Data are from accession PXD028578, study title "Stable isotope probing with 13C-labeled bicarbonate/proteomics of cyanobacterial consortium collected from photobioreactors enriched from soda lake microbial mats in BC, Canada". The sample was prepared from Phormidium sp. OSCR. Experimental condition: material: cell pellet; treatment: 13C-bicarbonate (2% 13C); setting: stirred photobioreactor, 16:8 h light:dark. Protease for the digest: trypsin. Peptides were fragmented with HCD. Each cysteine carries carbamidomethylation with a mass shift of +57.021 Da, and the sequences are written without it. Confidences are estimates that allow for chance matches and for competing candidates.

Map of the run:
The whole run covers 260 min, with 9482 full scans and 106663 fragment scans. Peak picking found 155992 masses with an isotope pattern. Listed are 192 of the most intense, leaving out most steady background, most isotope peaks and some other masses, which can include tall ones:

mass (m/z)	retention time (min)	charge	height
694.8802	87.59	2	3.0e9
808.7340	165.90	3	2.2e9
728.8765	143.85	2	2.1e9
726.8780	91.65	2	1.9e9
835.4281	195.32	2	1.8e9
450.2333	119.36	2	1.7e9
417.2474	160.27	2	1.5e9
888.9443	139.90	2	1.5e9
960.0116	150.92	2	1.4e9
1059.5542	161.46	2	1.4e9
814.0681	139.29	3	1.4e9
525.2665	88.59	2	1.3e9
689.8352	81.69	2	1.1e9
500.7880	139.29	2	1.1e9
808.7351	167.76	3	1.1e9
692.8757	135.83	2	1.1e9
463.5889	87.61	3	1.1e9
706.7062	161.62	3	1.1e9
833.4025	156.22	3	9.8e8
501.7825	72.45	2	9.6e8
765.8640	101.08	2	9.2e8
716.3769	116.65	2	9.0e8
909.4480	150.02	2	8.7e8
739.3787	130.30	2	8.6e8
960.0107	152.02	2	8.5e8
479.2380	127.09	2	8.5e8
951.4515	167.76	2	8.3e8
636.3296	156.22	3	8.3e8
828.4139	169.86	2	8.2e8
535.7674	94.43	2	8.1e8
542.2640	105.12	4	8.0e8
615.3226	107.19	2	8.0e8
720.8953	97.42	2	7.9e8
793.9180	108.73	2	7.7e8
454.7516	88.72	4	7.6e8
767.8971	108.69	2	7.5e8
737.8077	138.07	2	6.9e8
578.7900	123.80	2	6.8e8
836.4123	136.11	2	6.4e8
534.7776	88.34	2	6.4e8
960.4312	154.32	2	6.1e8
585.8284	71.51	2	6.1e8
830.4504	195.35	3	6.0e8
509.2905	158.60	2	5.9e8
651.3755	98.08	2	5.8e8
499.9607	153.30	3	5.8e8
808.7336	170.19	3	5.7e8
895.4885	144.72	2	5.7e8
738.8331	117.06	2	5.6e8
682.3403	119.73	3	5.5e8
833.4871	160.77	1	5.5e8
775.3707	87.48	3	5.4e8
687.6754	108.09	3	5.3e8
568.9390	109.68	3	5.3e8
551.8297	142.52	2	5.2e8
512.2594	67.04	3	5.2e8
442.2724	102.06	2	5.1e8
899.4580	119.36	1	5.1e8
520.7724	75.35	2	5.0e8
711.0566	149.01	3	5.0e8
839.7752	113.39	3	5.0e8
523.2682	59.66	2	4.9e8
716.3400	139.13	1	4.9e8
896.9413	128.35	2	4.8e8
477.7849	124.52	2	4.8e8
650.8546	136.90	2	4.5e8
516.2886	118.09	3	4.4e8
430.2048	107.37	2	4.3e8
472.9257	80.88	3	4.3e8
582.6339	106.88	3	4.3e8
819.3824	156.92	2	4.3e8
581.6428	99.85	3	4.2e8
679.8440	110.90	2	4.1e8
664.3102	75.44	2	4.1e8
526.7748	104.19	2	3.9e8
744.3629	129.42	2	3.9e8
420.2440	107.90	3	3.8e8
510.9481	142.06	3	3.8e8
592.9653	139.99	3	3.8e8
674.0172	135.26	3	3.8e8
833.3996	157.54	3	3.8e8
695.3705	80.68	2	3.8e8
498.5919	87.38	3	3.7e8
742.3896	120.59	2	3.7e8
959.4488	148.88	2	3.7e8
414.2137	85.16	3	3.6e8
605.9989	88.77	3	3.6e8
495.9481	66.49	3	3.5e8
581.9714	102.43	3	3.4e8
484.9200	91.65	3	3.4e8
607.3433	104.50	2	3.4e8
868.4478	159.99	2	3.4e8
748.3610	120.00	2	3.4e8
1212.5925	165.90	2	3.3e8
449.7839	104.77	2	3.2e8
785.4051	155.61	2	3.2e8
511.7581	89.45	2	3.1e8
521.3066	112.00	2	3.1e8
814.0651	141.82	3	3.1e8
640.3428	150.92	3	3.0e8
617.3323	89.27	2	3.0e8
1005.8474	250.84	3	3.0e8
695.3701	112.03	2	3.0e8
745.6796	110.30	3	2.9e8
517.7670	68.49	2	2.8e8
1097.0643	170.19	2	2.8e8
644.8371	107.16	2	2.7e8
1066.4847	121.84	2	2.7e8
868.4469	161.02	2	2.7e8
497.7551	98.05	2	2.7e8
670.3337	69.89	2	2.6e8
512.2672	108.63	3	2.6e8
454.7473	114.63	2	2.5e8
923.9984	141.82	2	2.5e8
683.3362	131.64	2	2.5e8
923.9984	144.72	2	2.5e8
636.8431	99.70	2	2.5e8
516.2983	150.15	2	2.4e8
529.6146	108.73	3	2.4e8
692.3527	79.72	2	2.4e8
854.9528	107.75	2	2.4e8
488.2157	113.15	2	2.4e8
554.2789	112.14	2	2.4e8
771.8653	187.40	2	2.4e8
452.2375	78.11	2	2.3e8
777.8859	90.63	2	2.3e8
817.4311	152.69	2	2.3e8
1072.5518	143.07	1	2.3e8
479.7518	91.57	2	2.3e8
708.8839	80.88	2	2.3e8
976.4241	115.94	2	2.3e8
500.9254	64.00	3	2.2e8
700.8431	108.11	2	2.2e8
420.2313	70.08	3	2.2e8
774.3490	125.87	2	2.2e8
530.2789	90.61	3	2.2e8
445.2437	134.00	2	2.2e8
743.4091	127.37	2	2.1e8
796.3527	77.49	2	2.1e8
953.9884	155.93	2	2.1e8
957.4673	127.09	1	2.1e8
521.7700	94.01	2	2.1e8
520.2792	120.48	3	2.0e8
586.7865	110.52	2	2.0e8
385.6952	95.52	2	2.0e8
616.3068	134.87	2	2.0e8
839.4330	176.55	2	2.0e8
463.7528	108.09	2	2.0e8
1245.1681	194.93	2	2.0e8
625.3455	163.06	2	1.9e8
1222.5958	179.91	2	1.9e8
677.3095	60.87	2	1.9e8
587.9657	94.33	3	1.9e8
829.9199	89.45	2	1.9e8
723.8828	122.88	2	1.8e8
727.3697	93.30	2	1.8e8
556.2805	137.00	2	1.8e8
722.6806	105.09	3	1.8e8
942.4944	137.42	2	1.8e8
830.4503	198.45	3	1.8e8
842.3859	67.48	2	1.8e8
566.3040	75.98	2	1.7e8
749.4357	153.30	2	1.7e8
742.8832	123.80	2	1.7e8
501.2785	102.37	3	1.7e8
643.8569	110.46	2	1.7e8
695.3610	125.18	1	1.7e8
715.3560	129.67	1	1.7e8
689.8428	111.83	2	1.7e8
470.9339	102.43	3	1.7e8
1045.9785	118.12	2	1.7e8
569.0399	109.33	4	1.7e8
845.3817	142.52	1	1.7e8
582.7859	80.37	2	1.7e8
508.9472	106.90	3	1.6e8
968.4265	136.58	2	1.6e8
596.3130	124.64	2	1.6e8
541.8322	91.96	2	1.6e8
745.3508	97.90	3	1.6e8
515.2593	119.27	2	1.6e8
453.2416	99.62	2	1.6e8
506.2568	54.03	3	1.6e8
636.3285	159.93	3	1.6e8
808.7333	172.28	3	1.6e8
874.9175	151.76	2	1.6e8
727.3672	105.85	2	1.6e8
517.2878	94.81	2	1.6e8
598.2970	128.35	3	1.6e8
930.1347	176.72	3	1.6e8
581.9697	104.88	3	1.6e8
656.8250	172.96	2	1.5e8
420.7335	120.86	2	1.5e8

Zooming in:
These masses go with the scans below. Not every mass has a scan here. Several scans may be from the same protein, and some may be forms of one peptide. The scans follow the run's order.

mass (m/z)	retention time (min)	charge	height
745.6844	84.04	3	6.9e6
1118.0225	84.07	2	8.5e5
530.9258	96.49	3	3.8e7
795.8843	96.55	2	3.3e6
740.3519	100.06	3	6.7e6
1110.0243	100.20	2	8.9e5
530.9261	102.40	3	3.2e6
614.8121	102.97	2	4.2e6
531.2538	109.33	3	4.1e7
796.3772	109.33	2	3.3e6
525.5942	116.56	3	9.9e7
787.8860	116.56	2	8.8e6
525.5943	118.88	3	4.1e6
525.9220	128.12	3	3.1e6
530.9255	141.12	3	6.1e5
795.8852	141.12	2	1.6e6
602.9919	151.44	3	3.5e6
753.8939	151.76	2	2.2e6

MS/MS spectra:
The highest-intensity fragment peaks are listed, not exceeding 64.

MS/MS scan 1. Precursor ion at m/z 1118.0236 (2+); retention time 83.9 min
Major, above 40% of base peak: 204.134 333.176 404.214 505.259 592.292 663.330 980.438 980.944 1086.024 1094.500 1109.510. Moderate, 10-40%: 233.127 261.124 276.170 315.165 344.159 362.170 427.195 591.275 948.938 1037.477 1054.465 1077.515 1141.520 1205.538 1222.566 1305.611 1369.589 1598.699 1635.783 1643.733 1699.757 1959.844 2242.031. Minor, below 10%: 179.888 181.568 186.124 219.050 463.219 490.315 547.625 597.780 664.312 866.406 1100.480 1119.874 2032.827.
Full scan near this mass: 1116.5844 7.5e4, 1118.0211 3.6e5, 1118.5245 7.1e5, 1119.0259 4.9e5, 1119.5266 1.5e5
Best hit: KFPYTTQM(ox)QGPNYASTAEGK (99%)
Annotation: {"204.134": "y2 +GK", "333.176": "y3 +E", "404.214": "y4 +A", "505.259": "y5 +T", "592.292": "y6 +S", "663.330": "y7 +A", "1037.477": "y10 +PNY", "1094.500": "y11 +G", "1222.566": "y12 +Q", "1369.589": "y13 +M(ox)", "1598.699": "y15 +TQ", "1699.757": "y16 +T", "1959.844": "y18 +PY", "980.438": "y18++", "276.170": "b2 +KF", "1141.520": "b9", "1643.733": "b14", "186.124": "y2-H2O", "315.165": "y3-H2O", "1205.538": "y12-NH3", "1305.611": "y13-CH4SO", "591.275": "b10-NH3++", "1086.024": "p-CH4SO++", "1109.510": "p-NH3++", "233.127": "int(PY-CO)", "261.124": "int(PY)", "344.159": "int(PYT-H2O)", "362.170": "int(PYT)", "463.219": "int(PYTT)", "980.944": "y18++ isotope"}

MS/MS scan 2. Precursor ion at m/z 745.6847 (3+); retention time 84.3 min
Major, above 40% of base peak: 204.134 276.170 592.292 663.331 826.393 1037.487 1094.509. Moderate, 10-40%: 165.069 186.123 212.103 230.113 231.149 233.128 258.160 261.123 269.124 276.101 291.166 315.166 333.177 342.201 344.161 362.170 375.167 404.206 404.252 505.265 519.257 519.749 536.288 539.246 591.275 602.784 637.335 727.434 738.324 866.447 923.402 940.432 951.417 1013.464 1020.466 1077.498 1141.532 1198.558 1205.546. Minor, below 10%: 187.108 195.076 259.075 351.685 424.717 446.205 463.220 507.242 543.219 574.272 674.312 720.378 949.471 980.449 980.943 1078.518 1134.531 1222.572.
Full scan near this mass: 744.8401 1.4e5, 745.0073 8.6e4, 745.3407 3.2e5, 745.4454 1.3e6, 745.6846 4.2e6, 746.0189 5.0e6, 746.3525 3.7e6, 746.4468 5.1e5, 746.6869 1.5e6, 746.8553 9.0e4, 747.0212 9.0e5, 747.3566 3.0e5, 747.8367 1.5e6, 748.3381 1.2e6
Same neutral mass as scan 1, at another charge and at about the same time. Recurring here: scan 1's y3, y5, y6, y7, y10, y11, y12 and y18++.
Best hit: KFPYTTQM(ox)QGPNYASTAEGK (99%)
Annotation: {"204.134": "y2 +GK", "333.177": "y3 +E", "505.265": "y5 +TA", "592.292": "y6 +S", "663.331": "y7 +A", "826.393": "y8 +Y", "940.432": "y9 +N", "1037.487": "y10 +P", "1094.509": "y11 +G", "1222.572": "y12 +Q", "980.449": "y18++", "276.170": "b2 +KF", "536.288": "b4 +PY", "637.335": "b5 +T", "866.447": "b7 +TQ", "1013.464": "b8 +M(ox)", "507.242": "b8++", "1141.532": "b9 +Q", "1198.558": "b10 +G", "186.123": "y2-H2O", "187.108": "y2-NH3", "315.166": "y3-H2O", "923.402": "y9-NH3", "1020.466": "y10-NH3", "1077.498": "y11-NH3", "539.246": "y11-NH3++", "1205.546": "y12-NH3", "602.784": "y12-H2O++", "258.160": "b2-H2O", "720.378": "b6-H2O", "424.717": "b7-H2O++", "949.471": "b8-CH4SO", "591.275": "b10-NH3++", "212.103": "int(PN)", "230.113": "int(TQ)", "233.128": "int(PY-CO)", "261.123": "int(PY)", "269.124": "int(GPN)", "276.101": "int(QM(ox))", "344.161": "int(PYT-H2O)", "362.170": "int(PYT)", "375.167": "int(PNY)", "446.205": "int(PNYA)", "463.220": "int(PYTT)", "980.943": "y18++ isotope"}

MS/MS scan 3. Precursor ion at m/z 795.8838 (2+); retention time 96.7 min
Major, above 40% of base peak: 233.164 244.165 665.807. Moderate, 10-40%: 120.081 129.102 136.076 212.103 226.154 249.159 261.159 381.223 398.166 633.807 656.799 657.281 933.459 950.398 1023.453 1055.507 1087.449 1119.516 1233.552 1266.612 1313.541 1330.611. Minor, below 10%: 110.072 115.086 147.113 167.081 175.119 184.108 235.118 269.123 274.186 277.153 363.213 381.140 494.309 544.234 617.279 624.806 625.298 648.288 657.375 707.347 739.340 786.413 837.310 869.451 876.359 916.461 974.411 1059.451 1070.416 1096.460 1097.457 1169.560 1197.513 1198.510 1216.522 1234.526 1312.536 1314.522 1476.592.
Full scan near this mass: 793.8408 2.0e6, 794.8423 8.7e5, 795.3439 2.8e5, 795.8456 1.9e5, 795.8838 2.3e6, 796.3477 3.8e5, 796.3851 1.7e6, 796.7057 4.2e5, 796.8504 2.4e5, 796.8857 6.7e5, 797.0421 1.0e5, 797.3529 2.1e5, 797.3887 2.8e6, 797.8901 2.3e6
Best hit: IFPNGEM(ox)EYLHPK (99%)
Annotation: {"147.113": "y1 +K", "244.165": "y2 +P", "381.223": "y3 +H", "494.309": "y4 +L", "657.375": "y5 +Y", "786.413": "y6 +E", "933.459": "y7 +M(ox)", "1119.516": "y9 +GE", "1233.552": "y10 +N", "617.279": "y10++", "1330.611": "y11 +P", "665.807": "y11++", "739.340": "y12++ +F", "261.159": "b2 +IF", "1097.457": "b9", "129.102": "y1-H2O", "226.154": "y2-H2O", "363.213": "y3-H2O", "869.451": "y7-CH4SO", "1055.507": "y9-CH4SO", "1169.560": "y10-CH4SO", "1216.522": "y10-NH3", "1266.612": "y11-CH4SO", "633.807": "y11-CH4SO++", "656.799": "y11-H2O++", "707.347": "y12-CH4SO++", "233.164": "a2", "184.108": "int(PN-CO)", "212.103": "int(PN)", "235.118": "int(HP)", "249.159": "int(YL-CO)", "269.123": "int(PNG)", "277.153": "int(YL)", "398.166": "int(PNGE)", "110.072": "imm. H", "120.081": "imm. F", "136.076": "imm. Y"}

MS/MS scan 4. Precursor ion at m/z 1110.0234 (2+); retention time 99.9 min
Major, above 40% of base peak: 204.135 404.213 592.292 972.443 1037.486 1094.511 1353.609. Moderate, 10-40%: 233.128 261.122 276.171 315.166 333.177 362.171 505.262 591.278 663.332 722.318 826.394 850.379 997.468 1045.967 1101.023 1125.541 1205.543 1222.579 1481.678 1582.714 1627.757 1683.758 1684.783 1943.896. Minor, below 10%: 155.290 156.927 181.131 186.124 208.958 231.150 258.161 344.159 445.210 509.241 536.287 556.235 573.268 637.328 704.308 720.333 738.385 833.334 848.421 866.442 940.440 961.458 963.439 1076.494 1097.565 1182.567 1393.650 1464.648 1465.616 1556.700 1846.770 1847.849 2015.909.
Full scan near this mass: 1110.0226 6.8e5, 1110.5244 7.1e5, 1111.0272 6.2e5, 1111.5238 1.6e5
Against scan 2, the neutral mass is about 16.00 Da lighter. Shared peaks include that scan's y5, y6, y7, y8, y9, y10, y11 and y12. Moved by the same mass, divided by the ion's charge: scan 2's b8 to 997.468, b9 to 1125.541, b10 to 1182.567, y18++ to 972.443.
Best hit: KFPYTTQMQGPNYASTAEGK (99%)
Annotation: {"204.135": "y2 +GK", "333.177": "y3 +E", "404.213": "y4 +A", "505.262": "y5 +T", "592.292": "y6 +S", "663.332": "y7 +A", "826.394": "y8 +Y", "940.440": "y9 +N", "1037.486": "y10 +P", "1094.511": "y11 +G", "1222.579": "y12 +Q", "1353.609": "y13 +M", "1481.678": "y14 +Q", "1582.714": "y15 +T", "1683.758": "y16 +T", "1943.896": "y18 +PY", "972.443": "y18++", "1045.967": "y19++ +F", "276.171": "b2 +KF", "536.287": "b4 +PY", "637.328": "b5 +T", "738.385": "b6 +T", "866.442": "b7 +Q", "997.468": "b8 +M", "1125.541": "b9 +Q", "1182.567": "b10 +G", "1393.650": "b12 +PN", "1556.700": "b13 +Y", "1627.757": "b14 +A", "2015.909": "b18", "186.124": "y2-H2O", "315.166": "y3-H2O", "1076.494": "y11-H2O", "1205.543": "y12-NH3", "1464.648": "y14-NH3", "963.439": "y18-H2O++", "258.161": "b2-H2O", "848.421": "b7-H2O", "1101.023": "p-H2O++", "233.128": "int(PY-CO)", "261.122": "int(PY)", "344.159": "int(PYT-H2O)", "362.171": "int(PYT)", "509.241": "int(FPYT)", "591.278": "int(PYTTQ)", "722.318": "int(PYTTQM)"}

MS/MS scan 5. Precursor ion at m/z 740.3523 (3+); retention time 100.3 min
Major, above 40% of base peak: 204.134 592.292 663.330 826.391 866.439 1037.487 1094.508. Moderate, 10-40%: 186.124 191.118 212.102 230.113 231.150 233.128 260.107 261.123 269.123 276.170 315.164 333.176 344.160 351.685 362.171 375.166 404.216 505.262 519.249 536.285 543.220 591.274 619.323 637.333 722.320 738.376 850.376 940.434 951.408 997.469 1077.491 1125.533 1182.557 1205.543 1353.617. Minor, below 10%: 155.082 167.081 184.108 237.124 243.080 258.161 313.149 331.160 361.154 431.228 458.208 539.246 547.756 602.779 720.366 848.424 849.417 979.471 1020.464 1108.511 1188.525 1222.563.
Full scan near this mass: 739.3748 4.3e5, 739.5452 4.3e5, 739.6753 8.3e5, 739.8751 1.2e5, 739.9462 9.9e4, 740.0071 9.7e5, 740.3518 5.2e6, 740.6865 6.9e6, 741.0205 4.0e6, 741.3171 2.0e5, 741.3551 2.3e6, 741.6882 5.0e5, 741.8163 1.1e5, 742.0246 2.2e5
Same neutral mass as scan 4, at another charge and at about the same time. Recurring here: that scan's y6, y7, y8, y9, y10, y11, y12 and y13.
Best hit: KFPYTTQMQGPNYASTAEGK (99%)
Annotation: {"204.134": "y2 +GK", "333.176": "y3 +E", "404.216": "y4 +A", "505.262": "y5 +T", "592.292": "y6 +S", "663.330": "y7 +A", "826.391": "y8 +Y", "940.434": "y9 +N", "1037.487": "y10 +P", "519.249": "y10++", "1094.508": "y11 +G", "547.756": "y11++", "1222.563": "y12 +Q", "1353.617": "y13 +M", "276.170": "b2 +KF", "536.285": "b4 +PY", "637.333": "b5 +T", "738.376": "b6 +T", "866.439": "b7 +Q", "997.469": "b8 +M", "1125.533": "b9 +Q", "1182.557": "b10 +G", "186.124": "y2-H2O", "315.164": "y3-H2O", "1020.464": "y10-NH3", "1077.491": "y11-NH3", "539.246": "y11-NH3++", "1205.543": "y12-NH3", "602.779": "y12-H2O++", "258.161": "b2-H2O", "619.323": "b5-H2O", "720.366": "b6-H2O", "848.424": "b7-H2O", "849.417": "b7-NH3", "979.471": "b8-H2O", "1108.511": "b9-NH3", "155.082": "int(GP)", "184.108": "int(PN-CO)", "212.102": "int(PN)", "230.113": "int(TQ)", "233.128": "int(PY-CO)", "260.107": "int(QM)", "261.123": "int(PY)", "269.123": "int(GPN)", "313.149": "int(TTQ-H2O)", "331.160": "int(TTQ)", "344.160": "int(PYT-H2O)", "361.154": "int(TQM)", "362.171": "int(PYT)", "375.166": "int(PNY)", "591.274": "int(PYTTQ)", "722.320": "int(PYTTQM)"}

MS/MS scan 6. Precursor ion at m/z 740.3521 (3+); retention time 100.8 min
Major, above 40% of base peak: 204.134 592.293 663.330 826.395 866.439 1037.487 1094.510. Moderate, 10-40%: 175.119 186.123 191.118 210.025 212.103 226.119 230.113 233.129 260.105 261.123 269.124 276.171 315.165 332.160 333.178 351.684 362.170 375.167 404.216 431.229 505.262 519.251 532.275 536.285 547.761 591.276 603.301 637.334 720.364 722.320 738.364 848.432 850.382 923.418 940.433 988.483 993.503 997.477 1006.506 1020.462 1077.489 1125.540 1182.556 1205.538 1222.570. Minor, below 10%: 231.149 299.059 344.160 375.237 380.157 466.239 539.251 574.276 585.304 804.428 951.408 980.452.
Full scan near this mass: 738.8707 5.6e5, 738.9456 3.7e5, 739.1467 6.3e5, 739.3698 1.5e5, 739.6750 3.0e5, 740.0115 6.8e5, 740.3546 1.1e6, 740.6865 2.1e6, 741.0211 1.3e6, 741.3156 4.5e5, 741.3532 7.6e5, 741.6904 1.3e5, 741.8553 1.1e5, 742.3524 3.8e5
Same precursor as scan 5. Shared peaks include that scan's y7, y8, y9, y10, y10++, y11, y11++ and y12.
Best hit: KFPYTTQMQGPNYASTAEGK (99%)
Annotation: {"204.134": "y2 +GK", "333.178": "y3 +E", "404.216": "y4 +A", "505.262": "y5 +T", "592.293": "y6 +S", "663.330": "y7 +A", "826.395": "y8 +Y", "940.433": "y9 +N", "1037.487": "y10 +P", "519.251": "y10++", "1094.510": "y11 +G", "547.761": "y11++", "1222.570": "y12 +Q", "276.171": "b2 +KF", "536.285": "b4 +PY", "637.334": "b5 +T", "866.439": "b7 +TQ", "997.477": "b8 +M", "1125.540": "b9 +Q", "1182.556": "b10 +G", "186.123": "y2-H2O", "315.165": "y3-H2O", "923.418": "y9-NH3", "1020.462": "y10-NH3", "1077.489": "y11-NH3", "539.251": "y11-NH3++", "1205.538": "y12-NH3", "720.364": "b6-H2O", "848.432": "b7-H2O", "980.452": "b8-NH3", "212.103": "int(PN)", "230.113": "int(TQ)", "233.129": "int(PY-CO)", "260.105": "int(QM)", "261.123": "int(PY)", "269.124": "int(GPN)", "344.160": "int(PYT-H2O)", "362.170": "int(PYT)", "375.167": "int(PNY)", "591.276": "int(PYTTQ)", "722.320": "int(PYTTQM)"}

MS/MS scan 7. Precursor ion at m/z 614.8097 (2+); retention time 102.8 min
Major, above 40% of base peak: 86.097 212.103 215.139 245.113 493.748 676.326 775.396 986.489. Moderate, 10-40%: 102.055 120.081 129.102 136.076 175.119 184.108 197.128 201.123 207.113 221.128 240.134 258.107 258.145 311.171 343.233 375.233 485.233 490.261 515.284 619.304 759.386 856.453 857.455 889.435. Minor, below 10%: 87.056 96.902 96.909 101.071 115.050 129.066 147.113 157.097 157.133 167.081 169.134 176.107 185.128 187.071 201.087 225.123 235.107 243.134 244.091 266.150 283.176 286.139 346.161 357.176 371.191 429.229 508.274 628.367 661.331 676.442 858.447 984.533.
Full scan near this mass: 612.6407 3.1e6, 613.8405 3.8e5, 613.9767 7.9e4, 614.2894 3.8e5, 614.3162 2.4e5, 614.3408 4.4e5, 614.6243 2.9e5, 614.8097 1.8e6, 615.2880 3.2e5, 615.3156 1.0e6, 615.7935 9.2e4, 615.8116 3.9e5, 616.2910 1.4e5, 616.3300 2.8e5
Best hit: EIPNVGEDSLR (99%)
Annotation: {"175.119": "y1 +R", "375.233": "y3 +SL", "490.261": "y4 +D", "619.304": "y5 +E", "676.326": "y6 +G", "775.396": "y7 +V", "889.435": "y8 +N", "986.489": "y9 +P", "493.748": "y9++", "243.134": "b2 +EI", "485.233": "y9-NH3++", "225.123": "b2-H2O", "102.055": "a1", "215.139": "a2", "129.102": "int(VG-CO)", "157.097": "int(VG)", "184.108": "int(PN-CO)", "187.071": "int(GE)", "201.123": "int(SL)", "212.103": "int(PN)", "286.139": "int(VGE)", "311.171": "int(PNV)", "86.097": "imm. L/I", "87.056": "imm. N"}

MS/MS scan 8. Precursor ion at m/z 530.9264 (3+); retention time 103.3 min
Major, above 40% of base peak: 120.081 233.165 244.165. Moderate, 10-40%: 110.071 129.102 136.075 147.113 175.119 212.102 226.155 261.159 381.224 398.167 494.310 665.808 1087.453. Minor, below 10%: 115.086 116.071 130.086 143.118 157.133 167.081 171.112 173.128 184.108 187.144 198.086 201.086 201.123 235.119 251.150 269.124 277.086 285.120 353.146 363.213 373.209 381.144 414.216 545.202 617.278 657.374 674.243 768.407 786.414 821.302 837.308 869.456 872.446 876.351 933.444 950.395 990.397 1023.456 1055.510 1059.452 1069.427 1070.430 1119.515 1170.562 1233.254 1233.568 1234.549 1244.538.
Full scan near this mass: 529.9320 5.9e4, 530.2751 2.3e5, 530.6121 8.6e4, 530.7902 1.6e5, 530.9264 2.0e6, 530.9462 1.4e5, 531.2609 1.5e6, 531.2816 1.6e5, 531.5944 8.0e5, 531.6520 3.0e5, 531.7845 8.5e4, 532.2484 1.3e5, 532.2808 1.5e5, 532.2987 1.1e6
The same neutral mass as scan 3, in a different charge state, but 7 min later. Shared peaks include that scan's y3, y4, y5, y6, y7, y9, y10++ and y11++.
Best hit: IFPNGEM(ox)EYLHPK (99%)
Annotation: {"147.113": "y1 +K", "244.165": "y2 +P", "381.224": "y3 +H", "494.310": "y4 +L", "657.374": "y5 +Y", "786.414": "y6 +E", "933.444": "y7 +M(ox)", "1119.515": "y9 +GE", "617.278": "y10++ +N", "665.808": "y11++ +P", "261.159": "b2 +IF", "129.102": "y1-H2O", "130.086": "y1-NH3", "226.155": "y2-H2O", "363.213": "y3-H2O", "768.407": "y6-H2O", "869.456": "y7-CH4SO", "1055.510": "y9-CH4SO", "233.165": "a2", "184.108": "int(PN-CO)", "212.102": "int(PN)", "235.119": "int(HP)", "251.150": "int(LH)", "269.124": "int(PNG)", "277.086": "int(EM(ox))", "398.167": "int(PNGE)", "414.216": "int(YLH)", "545.202": "int(PNGEM(ox))", "674.243": "int(PNGEM(ox)E)", "110.071": "imm. H", "120.081": "imm. F", "136.075": "imm. Y"}

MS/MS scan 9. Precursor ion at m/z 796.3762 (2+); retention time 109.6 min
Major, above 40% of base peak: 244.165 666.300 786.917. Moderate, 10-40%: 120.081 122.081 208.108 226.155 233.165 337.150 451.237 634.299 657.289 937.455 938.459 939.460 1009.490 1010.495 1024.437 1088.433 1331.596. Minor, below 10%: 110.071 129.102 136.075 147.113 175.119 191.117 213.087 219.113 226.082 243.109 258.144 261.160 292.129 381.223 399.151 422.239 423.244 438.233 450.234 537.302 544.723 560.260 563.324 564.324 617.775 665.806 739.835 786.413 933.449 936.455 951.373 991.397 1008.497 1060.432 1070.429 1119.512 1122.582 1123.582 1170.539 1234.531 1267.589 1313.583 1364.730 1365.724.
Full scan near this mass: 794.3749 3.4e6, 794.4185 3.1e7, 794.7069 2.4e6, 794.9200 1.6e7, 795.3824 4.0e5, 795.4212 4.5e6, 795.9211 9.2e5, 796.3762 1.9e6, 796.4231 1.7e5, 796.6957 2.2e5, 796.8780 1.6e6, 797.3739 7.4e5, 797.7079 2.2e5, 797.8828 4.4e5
Against scan 8, the neutral mass is about 0.98 Da heavier. Shared peaks include scan 8's b2, y1, y2, y3, y6, y7 and y9. Moved by the same mass, divided by the ion's charge: scan 8's y10++ to 617.775, y11++ to 666.300.
Best hit: IFPN(deam)GEM(ox)EYLHPK (99%)
Annotation: {"147.113": "y1 +K", "244.165": "y2 +P", "381.223": "y3 +H", "786.413": "y6 +EYL", "933.449": "y7 +M(ox)", "1119.512": "y9 +GE", "560.260": "y9++", "1234.531": "y10 +N(deam)", "617.775": "y10++", "1331.596": "y11 +P", "666.300": "y11++", "739.835": "y12++ +F", "261.160": "b2 +IF", "129.102": "y1-H2O", "226.155": "y2-H2O", "1170.539": "y10-CH4SO", "1267.589": "y11-CH4SO", "1313.583": "y11-H2O", "634.299": "y11-CH4SO++", "657.289": "y11-H2O++", "233.165": "a2", "213.087": "int(PN(deam))", "399.151": "int(PN(deam)GE)", "110.071": "imm. H", "120.081": "imm. F", "136.075": "imm. Y"}

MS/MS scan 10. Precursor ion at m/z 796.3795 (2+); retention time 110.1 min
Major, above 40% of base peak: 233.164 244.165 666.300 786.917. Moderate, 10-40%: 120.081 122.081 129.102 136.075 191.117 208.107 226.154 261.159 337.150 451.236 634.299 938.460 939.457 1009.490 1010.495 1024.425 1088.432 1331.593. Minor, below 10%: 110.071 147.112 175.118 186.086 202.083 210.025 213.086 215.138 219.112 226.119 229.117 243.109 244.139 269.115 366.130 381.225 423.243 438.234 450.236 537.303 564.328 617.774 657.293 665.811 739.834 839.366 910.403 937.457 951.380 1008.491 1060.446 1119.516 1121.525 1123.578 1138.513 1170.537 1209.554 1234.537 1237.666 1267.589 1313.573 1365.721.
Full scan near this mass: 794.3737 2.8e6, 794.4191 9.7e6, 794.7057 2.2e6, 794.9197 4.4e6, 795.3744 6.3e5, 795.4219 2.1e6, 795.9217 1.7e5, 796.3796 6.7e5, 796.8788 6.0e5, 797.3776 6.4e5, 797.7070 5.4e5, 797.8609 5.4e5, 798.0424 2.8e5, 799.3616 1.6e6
The same precursor as scan 9. Recurring here: that scan's y2, y3, y9, y10, y10++, y11, y11++ and y12++.
Best hit: IFPN(deam)GEM(ox)EYLHPK (99%)
Annotation: {"147.112": "y1 +K", "244.165": "y2 +P", "381.225": "y3 +H", "1119.516": "y9", "1234.537": "y10 +N(deam)", "617.774": "y10++", "1331.593": "y11 +P", "666.300": "y11++", "739.834": "y12++ +F", "261.159": "b2 +IF", "129.102": "y1-H2O", "226.154": "y2-H2O", "1170.537": "y10-CH4SO", "1267.589": "y11-CH4SO", "1313.573": "y11-H2O", "634.299": "y11-CH4SO++", "657.293": "y11-H2O++", "233.164": "a2", "213.086": "int(PN(deam))", "110.071": "imm. H", "120.081": "imm. F", "136.075": "imm. Y"}

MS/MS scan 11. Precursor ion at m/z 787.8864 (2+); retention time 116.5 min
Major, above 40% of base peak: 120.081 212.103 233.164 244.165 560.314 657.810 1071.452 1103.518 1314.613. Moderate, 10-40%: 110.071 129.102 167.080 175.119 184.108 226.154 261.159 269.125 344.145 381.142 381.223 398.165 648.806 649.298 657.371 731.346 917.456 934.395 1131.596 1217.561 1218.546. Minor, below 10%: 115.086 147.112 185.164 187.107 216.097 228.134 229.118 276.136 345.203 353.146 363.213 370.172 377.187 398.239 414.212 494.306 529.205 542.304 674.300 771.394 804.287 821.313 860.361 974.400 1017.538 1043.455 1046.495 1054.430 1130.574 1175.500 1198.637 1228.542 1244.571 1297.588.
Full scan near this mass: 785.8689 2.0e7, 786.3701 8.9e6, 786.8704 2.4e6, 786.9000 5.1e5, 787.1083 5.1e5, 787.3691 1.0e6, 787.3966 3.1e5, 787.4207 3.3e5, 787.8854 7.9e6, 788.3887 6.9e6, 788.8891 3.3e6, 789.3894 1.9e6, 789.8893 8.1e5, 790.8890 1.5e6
Relative to scan 3, this peptide measures about 15.99 Da lighter. Shared peaks include scan 3's b2, y1, y2, y3, y4 and y5. Shifted by that mass, divided by the ion's charge: that scan's y7 to 917.456, y9 to 1103.518, y10 to 1217.561, y11 to 1314.613, y11++ to 657.810.
Best hit: IFPNGEMEYLHPK (99%)
Annotation: {"147.112": "y1 +K", "244.165": "y2 +P", "381.223": "y3 +H", "494.306": "y4 +L", "657.371": "y5 +Y", "917.456": "y7 +ME", "1046.495": "y8 +E", "1103.518": "y9 +G", "1217.561": "y10 +N", "1314.613": "y11 +P", "657.810": "y11++", "731.346": "y12++ +F", "261.159": "b2 +IF", "129.102": "y1-H2O", "226.154": "y2-H2O", "363.213": "y3-H2O", "1297.588": "y11-NH3", "648.806": "y11-H2O++", "649.298": "y11-NH3++", "233.164": "a2", "184.108": "int(PN-CO)", "212.103": "int(PN)", "269.125": "int(PNG)", "398.165": "int(PNGE)", "414.212": "int(YLH)", "529.205": "int(PNGEM)", "110.071": "imm. H", "120.081": "imm. F"}

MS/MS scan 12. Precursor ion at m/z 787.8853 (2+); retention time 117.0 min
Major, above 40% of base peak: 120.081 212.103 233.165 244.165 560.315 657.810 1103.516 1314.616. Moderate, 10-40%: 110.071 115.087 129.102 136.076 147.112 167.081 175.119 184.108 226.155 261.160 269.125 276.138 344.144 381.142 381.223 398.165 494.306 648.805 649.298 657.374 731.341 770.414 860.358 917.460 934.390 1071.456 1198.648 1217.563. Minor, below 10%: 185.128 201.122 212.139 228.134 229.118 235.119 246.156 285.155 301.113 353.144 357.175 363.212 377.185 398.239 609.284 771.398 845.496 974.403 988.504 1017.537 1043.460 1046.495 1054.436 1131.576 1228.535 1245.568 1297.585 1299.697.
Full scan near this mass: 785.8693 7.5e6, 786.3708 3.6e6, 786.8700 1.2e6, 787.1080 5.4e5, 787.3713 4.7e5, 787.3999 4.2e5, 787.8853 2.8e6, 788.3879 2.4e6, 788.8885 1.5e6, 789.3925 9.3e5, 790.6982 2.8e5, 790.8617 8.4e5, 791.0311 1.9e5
The same precursor as scan 11. Recurring here: scan 11's y5, y7, y8, y9, y10, y11, y11++ and y12++.
Best hit: IFPNGEMEYLHPK (99%)
Annotation: {"147.112": "y1 +K", "244.165": "y2 +P", "381.223": "y3 +H", "494.306": "y4 +L", "657.374": "y5 +Y", "917.460": "y7 +ME", "1046.495": "y8 +E", "1103.516": "y9 +G", "1217.563": "y10 +N", "609.284": "y10++", "1314.616": "y11 +P", "657.810": "y11++", "731.341": "y12++ +F", "261.160": "b2 +IF", "129.102": "y1-H2O", "226.155": "y2-H2O", "363.212": "y3-H2O", "1297.585": "y11-NH3", "648.805": "y11-H2O++", "649.298": "y11-NH3++", "233.165": "a2", "184.108": "int(PN-CO)", "212.103": "int(PN)", "235.119": "int(HP)", "269.125": "int(PNG)", "301.113": "int(NGE)", "398.165": "int(PNGE)", "110.071": "imm. H", "120.081": "imm. F", "136.076": "imm. Y"}

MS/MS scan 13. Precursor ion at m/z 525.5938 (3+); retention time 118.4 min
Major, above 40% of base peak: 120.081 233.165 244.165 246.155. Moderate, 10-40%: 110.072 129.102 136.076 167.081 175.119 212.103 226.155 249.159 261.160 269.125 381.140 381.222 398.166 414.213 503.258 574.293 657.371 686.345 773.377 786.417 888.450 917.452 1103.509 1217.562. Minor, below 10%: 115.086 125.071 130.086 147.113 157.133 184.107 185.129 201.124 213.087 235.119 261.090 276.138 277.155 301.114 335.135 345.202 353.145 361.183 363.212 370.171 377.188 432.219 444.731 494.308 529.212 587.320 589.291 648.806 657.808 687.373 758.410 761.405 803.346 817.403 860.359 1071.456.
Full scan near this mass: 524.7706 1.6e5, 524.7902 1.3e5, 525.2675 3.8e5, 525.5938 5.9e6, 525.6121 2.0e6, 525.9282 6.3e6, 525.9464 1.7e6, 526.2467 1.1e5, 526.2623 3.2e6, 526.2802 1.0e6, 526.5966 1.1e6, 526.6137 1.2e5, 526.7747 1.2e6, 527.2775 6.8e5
Same neutral mass as scan 11, at another charge, but 2 min later. The peaks in common include scan 11's y2, y3, y4, y5, y7, y9, y10 and y11++.
Best hit: IFPNGEMEYLHPK (99%)
Annotation: {"147.113": "y1 +K", "244.165": "y2 +P", "381.222": "y3 +H", "494.308": "y4 +L", "657.371": "y5 +Y", "786.417": "y6 +E", "917.452": "y7 +M", "1103.509": "y9 +GE", "1217.562": "y10 +N", "657.808": "y11++ +P", "261.160": "b2 +IF", "129.102": "y1-H2O", "130.086": "y1-NH3", "226.155": "y2-H2O", "363.212": "y3-H2O", "648.806": "y11-H2O++", "233.165": "a2", "184.107": "int(PN-CO)", "212.103": "int(PN)", "235.119": "int(HP)", "249.159": "int(YL-CO)", "261.090": "int(EM)", "269.125": "int(PNG)", "277.155": "int(YL)", "301.114": "int(NGE)", "398.166": "int(PNGE)", "414.213": "int(YLH)", "110.072": "imm. H", "120.081": "imm. F", "136.076": "imm. Y"}

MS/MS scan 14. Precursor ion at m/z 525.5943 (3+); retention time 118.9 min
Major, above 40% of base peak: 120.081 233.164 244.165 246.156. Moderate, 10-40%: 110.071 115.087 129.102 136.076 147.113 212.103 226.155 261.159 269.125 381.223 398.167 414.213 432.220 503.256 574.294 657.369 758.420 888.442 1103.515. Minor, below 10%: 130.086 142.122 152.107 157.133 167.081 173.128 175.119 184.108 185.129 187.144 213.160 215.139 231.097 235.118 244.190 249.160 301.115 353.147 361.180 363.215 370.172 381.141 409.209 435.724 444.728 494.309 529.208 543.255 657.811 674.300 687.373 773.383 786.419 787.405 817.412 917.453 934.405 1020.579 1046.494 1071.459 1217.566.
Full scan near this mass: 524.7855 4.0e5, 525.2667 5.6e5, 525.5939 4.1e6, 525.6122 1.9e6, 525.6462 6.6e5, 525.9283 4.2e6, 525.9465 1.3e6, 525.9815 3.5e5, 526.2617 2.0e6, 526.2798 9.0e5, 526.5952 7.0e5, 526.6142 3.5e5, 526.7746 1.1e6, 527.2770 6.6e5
The same precursor as scan 13. The peaks in common include scan 13's y3, y4, y5, y6, y7, y9, y10 and y11++.
Best hit: IFPNGEMEYLHPK (99%)
Annotation: {"147.113": "y1 +K", "244.165": "y2 +P", "381.223": "y3 +H", "494.309": "y4 +L", "657.369": "y5 +Y", "786.419": "y6 +E", "917.453": "y7 +M", "1046.494": "y8 +E", "1103.515": "y9 +G", "1217.566": "y10 +N", "657.811": "y11++ +P", "261.159": "b2 +IF", "129.102": "y1-H2O", "130.086": "y1-NH3", "226.155": "y2-H2O", "363.215": "y3-H2O", "543.255": "y9-H2O++", "233.164": "a2", "184.108": "int(PN-CO)", "212.103": "int(PN)", "235.118": "int(HP)", "269.125": "int(PNG)", "301.115": "int(NGE)", "398.167": "int(PNGE)", "414.213": "int(YLH)", "529.208": "int(PNGEM)", "110.071": "imm. H", "120.081": "imm. F", "136.076": "imm. Y"}

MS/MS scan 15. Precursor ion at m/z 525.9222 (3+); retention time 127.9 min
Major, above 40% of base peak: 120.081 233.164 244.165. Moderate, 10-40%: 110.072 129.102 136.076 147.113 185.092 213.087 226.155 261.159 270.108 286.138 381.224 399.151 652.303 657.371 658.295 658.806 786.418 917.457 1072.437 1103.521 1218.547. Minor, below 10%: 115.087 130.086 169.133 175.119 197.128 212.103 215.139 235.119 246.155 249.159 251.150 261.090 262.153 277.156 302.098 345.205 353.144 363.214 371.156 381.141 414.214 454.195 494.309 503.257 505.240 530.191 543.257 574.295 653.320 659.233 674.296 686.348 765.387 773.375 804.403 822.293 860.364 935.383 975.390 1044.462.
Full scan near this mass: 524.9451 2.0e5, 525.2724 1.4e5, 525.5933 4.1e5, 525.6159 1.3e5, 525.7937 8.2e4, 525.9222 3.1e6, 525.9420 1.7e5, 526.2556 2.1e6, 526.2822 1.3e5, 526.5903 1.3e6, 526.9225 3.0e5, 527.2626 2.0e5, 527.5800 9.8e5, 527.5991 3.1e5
Against scan 14, the neutral mass is about 0.98 Da heavier. The peaks in common include that scan's y1, y2, y3, y4, y5, y6, y7 and y9. Moved by the same mass: that scan's y10 to 1218.547.
Best hit: IFPN(deam)GEMEYLHPK (99%)
Annotation: {"147.113": "y1 +K", "244.165": "y2 +P", "381.224": "y3 +H", "494.309": "y4 +L", "657.371": "y5 +Y", "786.418": "y6 +E", "917.457": "y7 +M", "1103.521": "y9 +GE", "1218.547": "y10 +N(deam)", "261.159": "b2 +IF", "129.102": "y1-H2O", "130.086": "y1-NH3", "226.155": "y2-H2O", "363.214": "y3-H2O", "543.257": "y9-H2O++", "233.164": "a2", "185.092": "int(PN(deam)-CO)", "213.087": "int(PN(deam))", "235.119": "int(HP)", "249.159": "int(YL-CO)", "251.150": "int(LH)", "261.090": "int(EM)", "270.108": "int(PN(deam)G)", "277.156": "int(YL)", "302.098": "int(N(deam)GE)", "399.151": "int(PN(deam)GE)", "414.214": "int(YLH)", "530.191": "int(PN(deam)GEM)", "659.233": "int(PN(deam)GEME)", "110.072": "imm. H", "120.081": "imm. F", "136.076": "imm. Y"}

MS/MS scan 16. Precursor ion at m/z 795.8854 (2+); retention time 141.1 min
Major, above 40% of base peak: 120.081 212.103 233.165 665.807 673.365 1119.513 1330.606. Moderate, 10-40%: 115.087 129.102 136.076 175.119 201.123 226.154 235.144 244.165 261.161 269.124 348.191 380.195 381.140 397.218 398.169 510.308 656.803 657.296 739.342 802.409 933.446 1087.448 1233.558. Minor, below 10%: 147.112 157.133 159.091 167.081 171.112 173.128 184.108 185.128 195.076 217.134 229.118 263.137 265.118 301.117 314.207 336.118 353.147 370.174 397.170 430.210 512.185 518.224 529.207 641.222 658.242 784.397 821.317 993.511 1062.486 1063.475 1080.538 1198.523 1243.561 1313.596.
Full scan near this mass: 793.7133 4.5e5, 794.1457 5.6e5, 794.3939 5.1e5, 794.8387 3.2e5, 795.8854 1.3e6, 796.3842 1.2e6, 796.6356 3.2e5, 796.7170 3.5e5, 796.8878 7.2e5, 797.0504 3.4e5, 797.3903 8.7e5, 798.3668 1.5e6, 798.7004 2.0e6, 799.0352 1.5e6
Same neutral mass as scan 8, at another charge, but 38 min later. A modification may sit on another residue here, which would move the fragments between the two sites. The peaks in common include that scan's b2, y1, y2, y7, y9 and y11++.
Best hit: IFPNGEMEYLH(ox)PK (99%)
Annotation: {"147.112": "y1 +K", "244.165": "y2 +P", "397.218": "y3 +H(ox)", "510.308": "y4 +L", "673.365": "y5 +Y", "802.409": "y6 +E", "933.446": "y7 +M", "1062.486": "y8 +E", "1119.513": "y9 +G", "1233.558": "y10 +N", "1330.606": "y11 +P", "665.807": "y11++", "739.342": "y12++ +F", "261.161": "b2 +IF", "129.102": "y1-H2O", "226.154": "y2-H2O", "380.195": "y3-NH3", "784.397": "y6-H2O", "1313.596": "y11-NH3", "656.803": "y11-H2O++", "657.296": "y11-NH3++", "233.165": "a2", "184.108": "int(PN-CO)", "212.103": "int(PN)", "269.124": "int(PNG)", "398.169": "int(PNGE)", "430.210": "int(YLH(ox))", "529.207": "int(PNGEM)", "120.081": "imm. F", "136.076": "imm. Y"}

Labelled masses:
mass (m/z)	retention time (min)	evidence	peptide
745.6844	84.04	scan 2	KFPYTTQM(ox)QGPNYASTAEGK
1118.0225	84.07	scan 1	KFPYTTQM(ox)QGPNYASTAEGK
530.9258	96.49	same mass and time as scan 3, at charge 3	IFPNGEM(ox)EYLHPK
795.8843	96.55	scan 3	IFPNGEM(ox)EYLHPK
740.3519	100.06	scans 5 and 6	KFPYTTQMQGPNYASTAEGK
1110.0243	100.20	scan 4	KFPYTTQMQGPNYASTAEGK
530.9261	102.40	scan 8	IFPNGEM(ox)EYLHPK
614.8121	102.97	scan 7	EIPNVGEDSLR
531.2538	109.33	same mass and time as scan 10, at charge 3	IFPN(deam)GEM(ox)EYLHPK
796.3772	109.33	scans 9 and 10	IFPN(deam)GEM(ox)EYLHPK
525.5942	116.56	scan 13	IFPNGEMEYLHPK
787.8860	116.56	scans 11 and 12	IFPNGEMEYLHPK
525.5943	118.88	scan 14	IFPNGEMEYLHPK
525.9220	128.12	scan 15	IFPN(deam)GEMEYLHPK
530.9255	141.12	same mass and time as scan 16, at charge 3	IFPNGEMEYLH(ox)PK
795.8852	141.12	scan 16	IFPNGEMEYLH(ox)PK
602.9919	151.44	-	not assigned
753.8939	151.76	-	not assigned